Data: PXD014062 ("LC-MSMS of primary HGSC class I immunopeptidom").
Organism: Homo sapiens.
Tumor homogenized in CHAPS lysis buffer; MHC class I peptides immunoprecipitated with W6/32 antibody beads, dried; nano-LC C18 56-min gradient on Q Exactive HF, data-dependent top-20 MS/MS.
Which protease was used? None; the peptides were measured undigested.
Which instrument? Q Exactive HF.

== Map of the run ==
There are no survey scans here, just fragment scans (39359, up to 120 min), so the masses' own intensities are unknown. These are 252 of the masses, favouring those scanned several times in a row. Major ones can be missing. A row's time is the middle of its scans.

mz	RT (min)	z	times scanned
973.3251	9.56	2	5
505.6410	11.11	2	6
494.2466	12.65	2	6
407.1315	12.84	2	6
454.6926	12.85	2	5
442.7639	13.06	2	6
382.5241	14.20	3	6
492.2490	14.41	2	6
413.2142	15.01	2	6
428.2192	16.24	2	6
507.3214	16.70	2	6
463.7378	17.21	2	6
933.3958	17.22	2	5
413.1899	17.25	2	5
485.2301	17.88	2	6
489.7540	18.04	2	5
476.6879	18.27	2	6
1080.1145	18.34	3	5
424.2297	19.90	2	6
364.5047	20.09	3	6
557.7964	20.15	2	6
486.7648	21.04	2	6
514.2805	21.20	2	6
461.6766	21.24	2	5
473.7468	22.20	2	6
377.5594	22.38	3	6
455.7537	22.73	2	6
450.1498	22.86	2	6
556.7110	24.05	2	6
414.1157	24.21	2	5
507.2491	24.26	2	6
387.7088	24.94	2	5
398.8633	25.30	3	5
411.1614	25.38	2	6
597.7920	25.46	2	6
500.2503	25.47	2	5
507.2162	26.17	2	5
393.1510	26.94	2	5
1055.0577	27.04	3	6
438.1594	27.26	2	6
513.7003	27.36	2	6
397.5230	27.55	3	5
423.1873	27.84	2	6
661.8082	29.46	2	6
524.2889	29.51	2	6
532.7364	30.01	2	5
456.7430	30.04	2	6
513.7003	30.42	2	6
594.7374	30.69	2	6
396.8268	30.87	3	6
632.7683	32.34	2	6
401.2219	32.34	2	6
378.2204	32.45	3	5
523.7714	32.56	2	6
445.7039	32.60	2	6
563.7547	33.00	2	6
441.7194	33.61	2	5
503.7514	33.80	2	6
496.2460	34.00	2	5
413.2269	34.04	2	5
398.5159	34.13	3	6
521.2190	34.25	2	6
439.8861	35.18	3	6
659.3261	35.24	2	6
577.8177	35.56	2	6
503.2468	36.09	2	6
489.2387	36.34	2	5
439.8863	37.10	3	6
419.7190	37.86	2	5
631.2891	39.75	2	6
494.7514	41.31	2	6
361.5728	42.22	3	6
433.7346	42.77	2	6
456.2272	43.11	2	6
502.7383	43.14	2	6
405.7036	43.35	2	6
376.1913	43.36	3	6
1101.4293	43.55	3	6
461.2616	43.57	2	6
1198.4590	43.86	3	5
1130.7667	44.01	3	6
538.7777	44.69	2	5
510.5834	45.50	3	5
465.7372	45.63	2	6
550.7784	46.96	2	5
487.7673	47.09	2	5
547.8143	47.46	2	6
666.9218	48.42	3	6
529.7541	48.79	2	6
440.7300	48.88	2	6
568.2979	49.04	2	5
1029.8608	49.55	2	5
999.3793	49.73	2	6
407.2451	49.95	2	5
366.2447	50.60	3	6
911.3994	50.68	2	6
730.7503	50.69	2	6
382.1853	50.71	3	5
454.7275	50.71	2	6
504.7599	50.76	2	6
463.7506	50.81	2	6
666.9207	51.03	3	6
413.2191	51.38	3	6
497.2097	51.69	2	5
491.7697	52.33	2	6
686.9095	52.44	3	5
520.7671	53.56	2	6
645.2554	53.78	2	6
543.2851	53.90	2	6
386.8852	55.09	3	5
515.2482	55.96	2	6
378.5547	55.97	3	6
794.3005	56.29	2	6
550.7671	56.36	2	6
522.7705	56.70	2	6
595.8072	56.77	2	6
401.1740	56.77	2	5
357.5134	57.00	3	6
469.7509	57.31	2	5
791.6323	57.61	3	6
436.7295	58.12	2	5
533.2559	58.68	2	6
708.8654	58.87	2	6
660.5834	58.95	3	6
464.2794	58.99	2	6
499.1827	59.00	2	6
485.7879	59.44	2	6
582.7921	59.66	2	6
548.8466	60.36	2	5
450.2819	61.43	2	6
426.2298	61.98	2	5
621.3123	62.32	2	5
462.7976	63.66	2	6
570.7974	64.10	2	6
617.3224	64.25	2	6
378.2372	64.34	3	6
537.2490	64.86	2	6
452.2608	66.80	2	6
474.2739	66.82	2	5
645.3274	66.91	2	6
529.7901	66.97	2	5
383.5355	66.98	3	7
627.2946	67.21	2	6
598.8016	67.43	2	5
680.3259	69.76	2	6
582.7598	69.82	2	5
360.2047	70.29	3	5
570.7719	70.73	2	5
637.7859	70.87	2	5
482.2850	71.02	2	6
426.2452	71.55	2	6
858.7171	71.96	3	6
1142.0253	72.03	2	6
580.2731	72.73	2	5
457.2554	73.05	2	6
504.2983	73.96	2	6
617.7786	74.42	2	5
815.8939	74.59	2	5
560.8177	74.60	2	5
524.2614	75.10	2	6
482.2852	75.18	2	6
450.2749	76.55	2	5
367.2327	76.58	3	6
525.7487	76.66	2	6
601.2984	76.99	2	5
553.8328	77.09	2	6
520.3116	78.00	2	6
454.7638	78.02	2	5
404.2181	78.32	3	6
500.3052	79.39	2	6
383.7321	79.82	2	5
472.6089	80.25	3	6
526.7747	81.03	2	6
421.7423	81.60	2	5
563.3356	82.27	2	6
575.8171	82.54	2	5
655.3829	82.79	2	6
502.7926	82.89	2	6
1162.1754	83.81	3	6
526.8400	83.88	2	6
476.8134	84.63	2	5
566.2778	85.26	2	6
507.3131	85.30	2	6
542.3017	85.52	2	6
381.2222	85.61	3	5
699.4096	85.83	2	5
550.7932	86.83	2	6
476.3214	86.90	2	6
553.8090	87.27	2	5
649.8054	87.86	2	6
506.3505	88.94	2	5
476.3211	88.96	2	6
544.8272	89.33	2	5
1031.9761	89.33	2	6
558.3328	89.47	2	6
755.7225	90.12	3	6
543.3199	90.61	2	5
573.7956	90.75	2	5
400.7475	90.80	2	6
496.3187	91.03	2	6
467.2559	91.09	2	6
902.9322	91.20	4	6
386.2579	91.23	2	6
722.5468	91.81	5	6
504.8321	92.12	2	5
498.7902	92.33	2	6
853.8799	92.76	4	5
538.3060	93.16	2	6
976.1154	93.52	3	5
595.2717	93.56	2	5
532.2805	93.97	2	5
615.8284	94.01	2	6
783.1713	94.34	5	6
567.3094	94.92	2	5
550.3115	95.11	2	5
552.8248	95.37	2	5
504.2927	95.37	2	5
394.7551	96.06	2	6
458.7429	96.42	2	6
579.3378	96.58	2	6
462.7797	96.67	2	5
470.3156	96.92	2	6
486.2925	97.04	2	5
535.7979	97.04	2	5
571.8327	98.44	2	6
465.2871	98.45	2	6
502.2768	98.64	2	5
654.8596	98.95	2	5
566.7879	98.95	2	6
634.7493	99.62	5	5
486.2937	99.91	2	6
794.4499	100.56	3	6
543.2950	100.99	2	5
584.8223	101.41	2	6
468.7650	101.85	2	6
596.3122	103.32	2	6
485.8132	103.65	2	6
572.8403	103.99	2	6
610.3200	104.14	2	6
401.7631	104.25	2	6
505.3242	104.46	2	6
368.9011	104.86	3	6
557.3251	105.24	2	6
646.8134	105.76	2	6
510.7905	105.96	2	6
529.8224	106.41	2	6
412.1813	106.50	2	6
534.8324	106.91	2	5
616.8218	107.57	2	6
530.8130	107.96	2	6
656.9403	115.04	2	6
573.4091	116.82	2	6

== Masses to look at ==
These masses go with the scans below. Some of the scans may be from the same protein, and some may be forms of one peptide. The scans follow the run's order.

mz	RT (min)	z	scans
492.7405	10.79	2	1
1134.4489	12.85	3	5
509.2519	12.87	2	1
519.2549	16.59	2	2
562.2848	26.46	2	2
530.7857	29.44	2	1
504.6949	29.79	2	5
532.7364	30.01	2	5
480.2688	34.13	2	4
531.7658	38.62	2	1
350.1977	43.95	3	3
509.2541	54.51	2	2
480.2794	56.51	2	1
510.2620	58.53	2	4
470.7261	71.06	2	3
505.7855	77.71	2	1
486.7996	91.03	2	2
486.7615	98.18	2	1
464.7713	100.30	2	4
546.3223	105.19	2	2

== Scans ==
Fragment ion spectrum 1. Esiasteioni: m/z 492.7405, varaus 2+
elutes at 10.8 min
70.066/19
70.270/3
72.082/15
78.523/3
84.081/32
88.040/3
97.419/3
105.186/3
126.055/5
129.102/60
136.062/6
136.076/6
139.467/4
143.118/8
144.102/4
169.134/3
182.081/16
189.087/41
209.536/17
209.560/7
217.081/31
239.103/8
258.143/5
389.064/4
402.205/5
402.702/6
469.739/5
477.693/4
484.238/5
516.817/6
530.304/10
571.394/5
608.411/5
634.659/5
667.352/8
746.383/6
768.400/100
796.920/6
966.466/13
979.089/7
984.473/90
Match: SETGRSKGY 99%
From: RNA-binding protein 39 (RBM39, Q14498)
Assigned peaks: 84.081 is immonium K-NH3, 136.076 is immonium Y, 182.081 is y1+, 189.087 is a2+, 217.081 is b2+, 239.103 is y2+, 402.205 is b8++, 667.352 is y6+, 746.383 is b7+, 768.400 is y7+, 984.473 is precursor+

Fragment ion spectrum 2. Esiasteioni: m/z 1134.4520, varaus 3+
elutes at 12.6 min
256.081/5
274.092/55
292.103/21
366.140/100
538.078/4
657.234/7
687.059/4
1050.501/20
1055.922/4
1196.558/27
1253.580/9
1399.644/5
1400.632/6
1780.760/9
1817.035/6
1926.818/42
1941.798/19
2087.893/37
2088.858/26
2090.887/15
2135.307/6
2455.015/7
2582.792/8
Match: no peptide assigned

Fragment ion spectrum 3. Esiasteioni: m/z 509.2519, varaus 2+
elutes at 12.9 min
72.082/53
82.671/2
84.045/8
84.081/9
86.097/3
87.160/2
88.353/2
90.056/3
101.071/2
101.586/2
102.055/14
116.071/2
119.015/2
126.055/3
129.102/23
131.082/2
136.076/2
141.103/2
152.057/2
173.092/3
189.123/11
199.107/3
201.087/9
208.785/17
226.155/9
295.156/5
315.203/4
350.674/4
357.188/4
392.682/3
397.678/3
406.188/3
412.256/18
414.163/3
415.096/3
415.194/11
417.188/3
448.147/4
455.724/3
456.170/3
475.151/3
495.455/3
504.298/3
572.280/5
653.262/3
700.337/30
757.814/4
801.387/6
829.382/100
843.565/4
Match: AERQSQEVA 99%
From: Cingulin (CGN, Q9P2M7)
Assigned peaks: 72.082 is immonium V, 84.045 is immonium E-H2O, 90.056 is y1+, 101.071 is immonium Q, 102.055 is immonium E, 173.092 is a2+, 189.123 is y2+, 201.087 is b2+, 350.674 is b6++, 357.188 is b3+, 406.188 is b7-H2O++, 415.194 is b7++, 455.724 is b8-H2O++, 572.280 is b5+, 700.337 is b6+, 801.387 is a7+, 829.382 is b7+

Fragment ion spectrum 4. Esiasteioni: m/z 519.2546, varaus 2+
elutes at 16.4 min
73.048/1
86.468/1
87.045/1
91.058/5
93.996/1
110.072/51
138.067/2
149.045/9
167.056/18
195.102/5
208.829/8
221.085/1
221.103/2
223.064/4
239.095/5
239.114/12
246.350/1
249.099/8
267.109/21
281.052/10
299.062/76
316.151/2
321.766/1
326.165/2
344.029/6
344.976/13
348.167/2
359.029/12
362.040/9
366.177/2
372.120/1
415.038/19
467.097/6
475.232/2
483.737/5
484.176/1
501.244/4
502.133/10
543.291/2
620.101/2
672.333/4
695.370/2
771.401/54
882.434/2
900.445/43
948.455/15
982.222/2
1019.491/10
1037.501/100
Match: HEVERAPEA 99%
From: Death-inducer obliterator 1 (DIDO1, Q9BTC0)
Assigned peaks: 110.072 is immonium H, 239.114 is a2+, 249.099 is b2-H2O+, 267.109 is b2+, 316.151 is y3+, 326.165 is b5++, 348.167 is b3-H2O+, 366.177 is b3+, 543.291 is y5+, 672.333 is y6+, 771.401 is y7+, 882.434 is y8-H2O+, 900.445 is y8+, 948.455 is b8+, 1037.501 is precursor+

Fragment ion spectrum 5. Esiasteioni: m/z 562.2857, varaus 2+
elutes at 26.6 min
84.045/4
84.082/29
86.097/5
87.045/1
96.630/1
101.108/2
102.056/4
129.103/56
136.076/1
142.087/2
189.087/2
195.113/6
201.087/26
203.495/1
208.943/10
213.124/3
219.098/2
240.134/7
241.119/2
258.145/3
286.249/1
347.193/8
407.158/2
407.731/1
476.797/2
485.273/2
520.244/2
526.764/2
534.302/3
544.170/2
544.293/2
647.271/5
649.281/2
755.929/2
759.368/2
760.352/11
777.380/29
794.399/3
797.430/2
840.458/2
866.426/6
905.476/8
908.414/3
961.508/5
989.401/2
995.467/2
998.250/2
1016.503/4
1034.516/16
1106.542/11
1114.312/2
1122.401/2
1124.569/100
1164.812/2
Match: KEYENLKEA 99%
From: E3 ubiquitin-protein ligase TRAIP (TRAIP, Q9BWF2)
Assigned peaks: 84.045 is immonium E-H2O, 84.082 is immonium K-NH3, 86.097 is immonium L/I, 101.108 is a1+, 102.056 is immonium E, 136.076 is immonium Y, 201.087 is y2-H2O+, 219.098 is y2+, 240.134 is b2-H2O+, 241.119 is b2-NH3+, 258.145 is b2+, 347.193 is y3+, 407.158 is int YEN, 485.273 is int ENLK, 520.244 is int YENL, 647.271 is b5-NH3+, 759.368 is b6-H2O+, 760.352 is b6-NH3+, 777.380 is b6+, 866.426 is y7+, 905.476 is b7+, 995.467 is y8+, 1016.503 is b8-H2O+, 1034.516 is b8+

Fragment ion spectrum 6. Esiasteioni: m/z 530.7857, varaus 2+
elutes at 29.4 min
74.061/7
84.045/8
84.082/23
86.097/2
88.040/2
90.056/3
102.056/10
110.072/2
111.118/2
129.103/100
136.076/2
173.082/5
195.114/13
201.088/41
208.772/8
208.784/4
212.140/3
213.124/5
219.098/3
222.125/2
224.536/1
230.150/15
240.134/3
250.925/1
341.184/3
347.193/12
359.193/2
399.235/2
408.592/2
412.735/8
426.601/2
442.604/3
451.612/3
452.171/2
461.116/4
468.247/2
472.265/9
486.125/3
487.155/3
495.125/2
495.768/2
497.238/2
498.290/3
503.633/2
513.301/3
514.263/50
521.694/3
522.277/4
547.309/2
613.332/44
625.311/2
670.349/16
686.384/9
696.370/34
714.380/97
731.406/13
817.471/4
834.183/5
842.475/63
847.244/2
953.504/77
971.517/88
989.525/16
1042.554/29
Match: REIDVTKEA 99%
From: Kinesin-like protein KIF9 (KIF9, Q9HAQ2)
Assigned peaks: 74.061 is immonium T, 84.045 is immonium E-H2O, 84.082 is immonium K-NH3, 86.097 is immonium L/I, 88.040 is immonium D, 90.056 is y1+, 102.056 is immonium E, 201.088 is y2-H2O+, 212.140 is int TK-H2O, 219.098 is y2+, 230.150 is int TK, 341.184 is int TKE-H2O, 347.193 is y3+, 359.193 is int TKE, 399.235 is b3+, 412.735 is b7-H2O++, 497.238 is b4-NH3+, 514.263 is b4+, 522.277 is precursor-NH3++, 547.309 is y5+, 613.332 is b5+, 686.384 is a6+, 696.370 is b6-H2O+, 714.380 is b6+, 842.475 is b7+, 953.504 is b8-H2O+, 971.517 is b8+

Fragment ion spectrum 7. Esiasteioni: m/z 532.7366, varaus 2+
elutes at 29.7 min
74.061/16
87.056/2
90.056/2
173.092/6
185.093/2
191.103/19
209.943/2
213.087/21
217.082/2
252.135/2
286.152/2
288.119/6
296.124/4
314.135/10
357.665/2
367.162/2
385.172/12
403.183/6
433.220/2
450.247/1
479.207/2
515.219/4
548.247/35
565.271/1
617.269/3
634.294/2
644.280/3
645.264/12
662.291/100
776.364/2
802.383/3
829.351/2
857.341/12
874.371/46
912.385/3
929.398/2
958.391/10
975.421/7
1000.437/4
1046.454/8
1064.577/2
Match: REFDNPDTA 99%
From: RCC1 and BTB domain-containing protein 2 (RCBTB2, O95199)
Assigned peaks: 74.061 is immonium T, 87.056 is immonium N, 90.056 is y1+, 173.092 is y2-H2O+, 185.093 is int PD-CO, 191.103 is y2+, 213.087 is int PD, 217.082 is int DT, 286.152 is b2+, 288.119 is y3-H2O+, 296.124 is int PDT-H2O, 314.135 is int PDT, 385.172 is y4-H2O+, 403.183 is y4+, 433.220 is b3+, 479.207 is b8-H2O++, 548.247 is b4+, 634.294 is a5+, 644.280 is b5-H2O+, 645.264 is b5-NH3+, 662.291 is b5+, 857.341 is b7-NH3+, 874.371 is b7+, 958.391 is b8-NH3+, 975.421 is b8+

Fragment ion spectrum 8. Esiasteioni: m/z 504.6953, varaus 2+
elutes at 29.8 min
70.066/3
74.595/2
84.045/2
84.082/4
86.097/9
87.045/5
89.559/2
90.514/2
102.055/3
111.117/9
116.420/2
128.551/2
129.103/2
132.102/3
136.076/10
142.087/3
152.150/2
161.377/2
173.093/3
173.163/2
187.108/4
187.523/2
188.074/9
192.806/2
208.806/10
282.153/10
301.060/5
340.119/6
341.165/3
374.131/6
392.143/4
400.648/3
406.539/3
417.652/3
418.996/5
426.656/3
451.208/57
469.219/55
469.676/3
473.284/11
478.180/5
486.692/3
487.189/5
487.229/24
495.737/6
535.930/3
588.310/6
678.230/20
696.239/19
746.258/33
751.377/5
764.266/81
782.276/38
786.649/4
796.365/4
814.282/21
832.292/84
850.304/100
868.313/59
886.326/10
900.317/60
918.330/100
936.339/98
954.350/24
Match: unidentified

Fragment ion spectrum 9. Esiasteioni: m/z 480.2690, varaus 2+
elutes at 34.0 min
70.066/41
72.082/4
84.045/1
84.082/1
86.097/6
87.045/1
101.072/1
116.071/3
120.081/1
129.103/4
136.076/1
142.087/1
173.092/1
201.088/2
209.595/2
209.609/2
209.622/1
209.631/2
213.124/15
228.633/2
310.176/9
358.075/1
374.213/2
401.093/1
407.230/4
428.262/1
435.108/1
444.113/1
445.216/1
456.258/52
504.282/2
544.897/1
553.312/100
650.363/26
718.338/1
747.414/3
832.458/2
Match: KQQAPPPPP 80% / REAVPPPPP 15%
From: Transcription factor SOX-9 (SOX9, P48436), if the peptide is right
Assigned peaks (best match): 70.066 is immonium P, 84.045 is immonium Q-NH3, 84.082 is immonium K-NH3, 101.072 is immonium Q, 116.071 is y1+, 213.124 is y2+, 228.633 is b4++, 310.176 is y3+, 374.213 is b7++, 407.230 is y4+, 428.262 is a4+, 456.258 is b4+, 504.282 is y5+, 553.312 is b5+, 650.363 is b6+, 747.414 is b7+

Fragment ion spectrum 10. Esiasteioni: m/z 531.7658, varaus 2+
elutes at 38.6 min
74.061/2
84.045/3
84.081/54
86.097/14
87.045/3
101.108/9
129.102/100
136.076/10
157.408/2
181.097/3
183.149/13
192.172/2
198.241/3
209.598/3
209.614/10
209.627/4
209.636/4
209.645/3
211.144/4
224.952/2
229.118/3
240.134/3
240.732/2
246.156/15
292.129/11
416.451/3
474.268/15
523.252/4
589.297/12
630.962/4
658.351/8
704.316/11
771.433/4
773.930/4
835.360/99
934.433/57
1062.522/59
Match: KVMDDLDRA 99%
From: Alanine--tRNA ligase, cytoplasmic (AARS1, P49588)
Assigned peaks: 84.081 is immonium K-NH3, 86.097 is immonium L/I, 101.108 is a1+, 211.144 is b2-NH3+, 229.118 is int DL, 246.156 is y2+, 474.268 is y4+, 523.252 is precursor-NH3++, 589.297 is y5+, 704.316 is y6+, 835.360 is y7+, 934.433 is y8+, 1062.522 is precursor+

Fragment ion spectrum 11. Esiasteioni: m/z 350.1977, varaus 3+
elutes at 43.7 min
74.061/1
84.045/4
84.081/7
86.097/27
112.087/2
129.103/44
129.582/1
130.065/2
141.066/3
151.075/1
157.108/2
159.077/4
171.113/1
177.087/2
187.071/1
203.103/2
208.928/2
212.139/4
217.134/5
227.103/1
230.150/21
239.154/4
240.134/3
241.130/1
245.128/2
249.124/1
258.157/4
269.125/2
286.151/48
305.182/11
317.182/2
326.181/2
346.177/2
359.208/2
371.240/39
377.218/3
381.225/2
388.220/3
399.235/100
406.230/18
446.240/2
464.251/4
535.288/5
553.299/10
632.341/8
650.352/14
Match: RELPFTKSA 99%
From: YTH domain-containing protein 1 (YTHDC1, Q96MU7)
Assigned peaks: 74.061 is immonium T, 84.045 is immonium E-H2O, 84.081 is immonium K-NH3, 86.097 is immonium L/I, 112.087 is immonium R-NH3, 159.077 is y2-H2O+, 177.087 is y2+, 212.139 is int TK-H2O, 217.134 is int PF-CO, 230.150 is int TK, 240.134 is b4-NH3++, 245.128 is int PF, 249.124 is int FT, 258.157 is a2+, 269.125 is b2-NH3+, 286.151 is b2+, 305.182 is y3+, 317.182 is int TKS, 346.177 is int PFT, 359.208 is int FTK-H2O, 371.240 is a3+, 377.218 is int FTK, 381.225 is b3-H2O+, 388.220 is y4-H2O+, 399.235 is b3+, 406.230 is y4+, 464.251 is int FTKS, 535.288 is y5-H2O+, 553.299 is y5+, 632.341 is y6-H2O+, 650.352 is y6+

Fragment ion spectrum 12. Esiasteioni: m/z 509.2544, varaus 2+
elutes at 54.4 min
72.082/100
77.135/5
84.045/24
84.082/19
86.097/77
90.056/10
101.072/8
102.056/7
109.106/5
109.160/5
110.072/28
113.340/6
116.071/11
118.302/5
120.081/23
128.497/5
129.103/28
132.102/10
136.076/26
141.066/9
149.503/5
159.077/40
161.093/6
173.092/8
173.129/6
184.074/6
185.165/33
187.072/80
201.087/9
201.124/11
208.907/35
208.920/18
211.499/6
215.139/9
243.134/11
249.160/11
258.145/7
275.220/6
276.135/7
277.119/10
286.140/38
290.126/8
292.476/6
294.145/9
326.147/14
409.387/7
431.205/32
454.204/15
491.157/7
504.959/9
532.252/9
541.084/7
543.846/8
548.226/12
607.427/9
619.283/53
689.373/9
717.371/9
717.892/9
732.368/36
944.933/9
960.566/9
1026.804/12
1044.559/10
Match: GEVISTHQF 99%
From: BLOC-2 complex member HPS5 (HPS5, Q9UPZ3)
Assigned peaks: 72.082 is immonium V, 84.045 is immonium E-H2O, 86.097 is immonium L/I, 101.072 is immonium Q, 102.056 is immonium E, 110.072 is immonium H, 120.081 is immonium F, 159.077 is a2+, 173.129 is int IS-CO, 187.072 is b2+, 201.124 is int IS, 258.145 is a3+, 276.135 is y2-H2O+, 277.119 is y2-NH3+, 286.140 is b3+, 294.145 is y2+, 326.147 is int STH, 431.205 is y3+, 454.204 is int STHQ, 532.252 is y4+, 619.283 is y5+, 732.368 is y6+

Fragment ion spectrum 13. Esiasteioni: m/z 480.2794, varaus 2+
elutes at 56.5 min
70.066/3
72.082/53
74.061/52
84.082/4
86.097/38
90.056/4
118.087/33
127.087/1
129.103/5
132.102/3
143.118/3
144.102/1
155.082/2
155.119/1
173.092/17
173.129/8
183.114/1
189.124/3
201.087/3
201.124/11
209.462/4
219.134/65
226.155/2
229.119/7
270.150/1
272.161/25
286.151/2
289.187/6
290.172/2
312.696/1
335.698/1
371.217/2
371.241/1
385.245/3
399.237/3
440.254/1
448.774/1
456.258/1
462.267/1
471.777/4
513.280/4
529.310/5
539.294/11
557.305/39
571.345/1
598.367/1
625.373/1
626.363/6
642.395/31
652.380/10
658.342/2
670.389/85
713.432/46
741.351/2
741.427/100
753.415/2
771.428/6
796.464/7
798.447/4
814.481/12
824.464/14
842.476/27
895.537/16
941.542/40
Match: REIGTLATV 99%
From: ABI gene family member 3 (ABI3, Q9P2A4)
Assigned peaks: 72.082 is immonium V, 74.061 is immonium T, 86.097 is immonium L/I, 118.087 is y1+, 155.082 is int AT-H2O, 173.092 is int AT, 201.124 is y2-H2O+, 219.134 is y2+, 270.150 is b5-H2O++, 272.161 is y3-H2O+, 286.151 is b2+, 290.172 is y3+, 335.698 is b6++, 371.217 is b7++, 371.241 is a3+, 385.245 is y4-H2O+, 399.237 is b3+, 456.258 is b4+, 529.310 is a5+, 539.294 is b5-H2O+, 557.305 is b5+, 642.395 is a6+, 652.380 is b6-H2O+, 670.389 is b6+, 713.432 is a7+, 741.427 is b7+, 814.481 is a8+, 824.464 is b8-H2O+, 842.476 is b8+

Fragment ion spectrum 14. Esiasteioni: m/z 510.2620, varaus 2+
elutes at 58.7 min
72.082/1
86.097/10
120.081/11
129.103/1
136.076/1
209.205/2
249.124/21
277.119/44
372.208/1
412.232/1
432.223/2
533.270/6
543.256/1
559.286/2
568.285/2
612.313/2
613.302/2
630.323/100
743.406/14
Match: FEIPTGREA 99%
From: ABI gene family member 3 (ABI3, Q9P2A4)
Assigned peaks: 86.097 is immonium L/I, 120.081 is immonium F, 249.124 is a2+, 277.119 is b2+, 372.208 is y7++, 412.232 is int PTGR, 432.223 is y4+, 533.270 is y5+, 612.313 is y6-H2O+, 613.302 is y6-NH3+, 630.323 is y6+, 743.406 is y7+

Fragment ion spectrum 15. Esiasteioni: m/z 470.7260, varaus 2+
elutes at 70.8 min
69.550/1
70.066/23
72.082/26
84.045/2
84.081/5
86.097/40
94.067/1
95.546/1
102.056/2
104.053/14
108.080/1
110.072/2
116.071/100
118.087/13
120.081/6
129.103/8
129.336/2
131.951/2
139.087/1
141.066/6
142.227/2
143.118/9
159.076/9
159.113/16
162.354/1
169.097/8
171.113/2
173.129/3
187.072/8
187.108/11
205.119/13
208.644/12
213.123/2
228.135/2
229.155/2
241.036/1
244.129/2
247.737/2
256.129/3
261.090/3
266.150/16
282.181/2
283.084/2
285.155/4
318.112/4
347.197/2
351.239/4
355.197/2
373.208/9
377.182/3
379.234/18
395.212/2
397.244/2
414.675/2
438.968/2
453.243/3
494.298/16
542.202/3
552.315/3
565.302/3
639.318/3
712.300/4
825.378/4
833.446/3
Match: GEMEPPALP 99%
From: Telomere length regulation protein TEL2 homolog (TELO2, Q9Y4R8)
Assigned peaks: 70.066 is immonium P, 84.045 is immonium E-H2O, 86.097 is immonium L/I, 102.056 is immonium E, 104.053 is immonium M, 116.071 is y1+, 159.076 is a2+, 169.097 is int PA, 187.072 is b2+, 229.155 is y2+, 261.090 is int EM, 266.150 is int PPA, 282.181 is y3-H2O+, 318.112 is b3+, 379.234 is y4-H2O+, 397.244 is y4+, 494.298 is y5+, 712.300 is b7+, 825.378 is b8+

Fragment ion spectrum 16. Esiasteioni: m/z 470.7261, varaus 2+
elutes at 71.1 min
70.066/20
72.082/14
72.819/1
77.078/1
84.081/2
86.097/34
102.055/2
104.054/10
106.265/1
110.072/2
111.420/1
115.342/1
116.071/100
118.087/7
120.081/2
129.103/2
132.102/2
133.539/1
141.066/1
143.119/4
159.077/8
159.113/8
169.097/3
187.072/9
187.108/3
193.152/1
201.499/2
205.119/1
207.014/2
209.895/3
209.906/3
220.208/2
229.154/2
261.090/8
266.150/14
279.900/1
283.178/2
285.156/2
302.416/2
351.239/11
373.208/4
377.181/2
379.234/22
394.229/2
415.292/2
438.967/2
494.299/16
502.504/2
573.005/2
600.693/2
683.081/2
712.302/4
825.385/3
The same precursor as scan 15 and at about the same time. Shared peaks include scan 15's b2+, b7+, b8+, y1+, y2+ and y5+.
Match: GEMEPPALP 90%
From: Telomere length regulation protein TEL2 homolog (TELO2, Q9Y4R8)
Assigned peaks: 70.066 is immonium P, 86.097 is immonium L/I, 102.055 is immonium E, 104.054 is immonium M, 116.071 is y1+, 159.077 is a2+, 169.097 is int PA, 187.072 is b2+, 229.154 is y2+, 261.090 is int EM, 266.150 is int PPA, 379.234 is y4-H2O+, 494.299 is y5+, 712.302 is b7+, 825.385 is b8+

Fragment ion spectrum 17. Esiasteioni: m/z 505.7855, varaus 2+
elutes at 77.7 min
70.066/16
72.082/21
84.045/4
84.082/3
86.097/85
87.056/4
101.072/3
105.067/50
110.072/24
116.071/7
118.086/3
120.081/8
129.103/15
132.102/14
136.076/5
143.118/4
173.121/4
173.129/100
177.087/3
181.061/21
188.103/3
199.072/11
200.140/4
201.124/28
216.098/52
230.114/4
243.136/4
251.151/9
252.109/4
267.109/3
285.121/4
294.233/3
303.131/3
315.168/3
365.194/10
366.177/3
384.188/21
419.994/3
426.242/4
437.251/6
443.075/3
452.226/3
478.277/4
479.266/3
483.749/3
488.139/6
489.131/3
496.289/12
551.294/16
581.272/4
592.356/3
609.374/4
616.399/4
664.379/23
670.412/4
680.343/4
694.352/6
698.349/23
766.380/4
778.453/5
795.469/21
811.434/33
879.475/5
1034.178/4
Match: SQSVIHNLL 99%
From: Protein transport protein Sec24D (SEC24D, O94855)
Assigned peaks: 72.082 is immonium V, 84.045 is immonium Q-NH3, 86.097 is immonium L/I, 87.056 is immonium N, 101.072 is immonium Q, 110.072 is immonium H, 132.102 is y1+, 188.103 is a2+, 199.072 is b2-NH3+, 216.098 is b2+, 285.121 is b3-H2O+, 303.131 is b3+, 315.168 is int QSV, 365.194 is int IHN, 384.188 is b4-H2O+, 437.251 is int SVIH, 478.277 is y4-H2O+, 479.266 is y4-NH3+, 496.289 is y4+, 609.374 is y5+, 766.380 is b7+, 778.453 is y7-NH3+, 795.469 is y7+, 879.475 is b8+

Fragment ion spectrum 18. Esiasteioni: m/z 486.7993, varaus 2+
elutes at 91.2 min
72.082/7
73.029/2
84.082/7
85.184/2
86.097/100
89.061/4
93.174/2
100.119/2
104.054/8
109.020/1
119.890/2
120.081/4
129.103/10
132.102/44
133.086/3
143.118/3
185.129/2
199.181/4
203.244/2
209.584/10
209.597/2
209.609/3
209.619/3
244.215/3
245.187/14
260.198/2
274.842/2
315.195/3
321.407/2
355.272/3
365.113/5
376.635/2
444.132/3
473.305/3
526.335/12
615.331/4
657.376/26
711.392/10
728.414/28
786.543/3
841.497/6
Match: KLIGNMALL 99%
From: Actin-related protein 2/3 complex subunit 3 (ARPC3, O15145)
Assigned peaks: 84.082 is immonium K-NH3, 86.097 is immonium L/I, 104.054 is immonium M, 132.102 is y1+, 185.129 is int AL, 245.187 is y2+, 355.272 is b3+, 526.335 is b5+, 657.376 is b6+, 711.392 is b7-NH3+, 728.414 is b7+, 841.497 is b8+

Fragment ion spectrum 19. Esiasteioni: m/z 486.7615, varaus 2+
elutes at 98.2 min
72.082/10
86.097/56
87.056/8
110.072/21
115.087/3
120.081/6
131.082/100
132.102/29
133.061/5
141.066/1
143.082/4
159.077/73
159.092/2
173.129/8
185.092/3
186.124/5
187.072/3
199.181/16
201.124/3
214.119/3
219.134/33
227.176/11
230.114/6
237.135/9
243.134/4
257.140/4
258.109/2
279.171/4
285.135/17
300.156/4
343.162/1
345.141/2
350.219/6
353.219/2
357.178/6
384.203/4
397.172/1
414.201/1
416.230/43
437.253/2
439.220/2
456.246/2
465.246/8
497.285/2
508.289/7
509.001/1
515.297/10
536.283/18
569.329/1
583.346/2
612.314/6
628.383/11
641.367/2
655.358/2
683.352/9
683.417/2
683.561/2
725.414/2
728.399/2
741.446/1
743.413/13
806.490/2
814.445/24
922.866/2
Match: SAADLVHFL 99%
From: Epidermal growth factor receptor kinase substrate 8 (EPS8, Q12929)
Assigned peaks: 72.082 is immonium V, 86.097 is immonium L/I, 110.072 is immonium H, 115.087 is int AA-CO, 120.081 is immonium F, 131.082 is a2+, 132.102 is y1+, 141.066 is b2-H2O+, 143.082 is int AA, 159.077 is b2+, 187.072 is int AD, 230.114 is b3+, 237.135 is int VH, 257.140 is int HF-CO, 258.109 is int AAD, 279.171 is y2+, 285.135 is int HF, 300.156 is int ADL, 345.141 is b4+, 350.219 is int LVH, 384.203 is int VHF, 416.230 is y3+, 465.246 is int DLVH, 497.285 is y4-H2O+, 515.297 is y4+, 628.383 is y5+, 743.413 is y6+, 814.445 is y7+

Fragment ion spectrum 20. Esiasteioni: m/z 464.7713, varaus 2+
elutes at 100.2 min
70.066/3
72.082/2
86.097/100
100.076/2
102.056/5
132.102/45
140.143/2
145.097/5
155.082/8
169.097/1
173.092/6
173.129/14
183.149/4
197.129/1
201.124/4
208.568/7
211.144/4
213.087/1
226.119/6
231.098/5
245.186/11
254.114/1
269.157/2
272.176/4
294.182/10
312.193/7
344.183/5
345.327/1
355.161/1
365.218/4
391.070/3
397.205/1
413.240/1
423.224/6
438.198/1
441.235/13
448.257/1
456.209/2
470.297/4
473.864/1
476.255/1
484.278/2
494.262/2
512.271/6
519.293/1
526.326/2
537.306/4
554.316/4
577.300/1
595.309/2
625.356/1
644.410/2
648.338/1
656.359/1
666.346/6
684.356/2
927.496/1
Match: TIPEAATIL 99%
From: Spexin (SPX, Q9BT56)
Assigned peaks: 70.066 is immonium P, 86.097 is immonium L/I, 102.056 is immonium E, 132.102 is y1+, 145.097 is int AT-CO, 155.082 is int AT-H2O, 173.092 is int AT, 183.149 is int IP-CO, 197.129 is b2-H2O+, 211.144 is int IP, 245.186 is y2+, 294.182 is b3-H2O+, 312.193 is b3+, 413.240 is a4+, 423.224 is b4-H2O+, 441.235 is b4+, 470.297 is y5-H2O+, 484.278 is a5+, 494.262 is b5-H2O+, 512.271 is b5+, 656.359 is a7+, 666.346 is b7-H2O+, 684.356 is b7+

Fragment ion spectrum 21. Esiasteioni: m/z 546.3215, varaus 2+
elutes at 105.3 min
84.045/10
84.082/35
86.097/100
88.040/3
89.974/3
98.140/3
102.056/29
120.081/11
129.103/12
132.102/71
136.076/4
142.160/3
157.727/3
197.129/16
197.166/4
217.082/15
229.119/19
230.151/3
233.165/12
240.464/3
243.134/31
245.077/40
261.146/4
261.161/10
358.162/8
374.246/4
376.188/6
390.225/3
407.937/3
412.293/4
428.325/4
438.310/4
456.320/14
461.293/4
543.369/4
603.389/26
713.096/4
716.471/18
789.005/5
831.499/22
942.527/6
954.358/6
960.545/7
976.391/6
Match: KTILFIDEI 99%
From: ATPase WRNIP1 (WRNIP1, Q96S55)
Assigned peaks: 84.045 is immonium E-H2O, 84.082 is immonium K-NH3, 86.097 is immonium L/I, 88.040 is immonium D, 102.056 is immonium E, 120.081 is immonium F, 132.102 is y1+, 217.082 is int DE-CO, 229.119 is int ID, 230.151 is b2+, 233.165 is int LF-CO, 243.134 is y2-H2O+, 245.077 is int DE, 261.146 is y2+, 261.161 is int LF, 358.162 is y3-H2O+, 374.246 is int ILF, 376.188 is int FID, 428.325 is a4+, 438.310 is b4-H2O+, 456.320 is b4+, 603.389 is b5+, 716.471 is b6+, 831.499 is b7+, 942.527 is b8-H2O+, 960.545 is b8+

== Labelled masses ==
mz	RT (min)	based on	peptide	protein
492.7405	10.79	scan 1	SETGRSKGY	RBM39
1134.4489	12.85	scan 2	unlabelled	-
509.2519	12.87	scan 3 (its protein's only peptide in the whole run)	AERQSQEVA	CGN (rests on one peptide)
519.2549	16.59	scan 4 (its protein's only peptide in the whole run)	HEVERAPEA	DIDO1 (rests on one peptide)
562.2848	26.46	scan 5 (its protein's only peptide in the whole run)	KEYENLKEA	TRAIP (rests on one peptide)
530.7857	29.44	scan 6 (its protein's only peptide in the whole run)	REIDVTKEA	KIF9 (rests on one peptide)
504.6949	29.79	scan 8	unlabelled	-
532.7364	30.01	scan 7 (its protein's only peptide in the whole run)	REFDNPDTA	RCBTB2 (rests on one peptide)
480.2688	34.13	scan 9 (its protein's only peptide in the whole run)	KQQAPPPPP (uncertain)	SOX9, if the peptide is right (rests on one peptide)
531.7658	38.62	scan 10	KVMDDLDRA	AARS1
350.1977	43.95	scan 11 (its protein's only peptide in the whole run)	RELPFTKSA	YTHDC1 (rests on one peptide)
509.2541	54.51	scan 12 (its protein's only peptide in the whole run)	GEVISTHQF	HPS5 (rests on one peptide)
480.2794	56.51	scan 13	REIGTLATV	ABI3
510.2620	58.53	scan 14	FEIPTGREA	ABI3
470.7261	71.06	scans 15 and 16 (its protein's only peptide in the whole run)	GEMEPPALP	TELO2 (rests on one peptide)
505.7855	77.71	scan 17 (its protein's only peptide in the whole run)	SQSVIHNLL	SEC24D (rests on one peptide)
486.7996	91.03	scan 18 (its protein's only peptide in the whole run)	KLIGNMALL	ARPC3 (rests on one peptide)
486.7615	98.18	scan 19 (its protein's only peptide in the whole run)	SAADLVHFL	EPS8 (rests on one peptide)
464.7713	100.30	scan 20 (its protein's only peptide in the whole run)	TIPEAATIL	SPX (rests on one peptide)
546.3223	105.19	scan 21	KTILFIDEI	WRNIP1

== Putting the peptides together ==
- Scans 13 and 14: 2 peptides of ABI gene family member 3 (ABI3, Q9P2A4). These scans cover residues 10-18 and 107-115 of its 366 residues.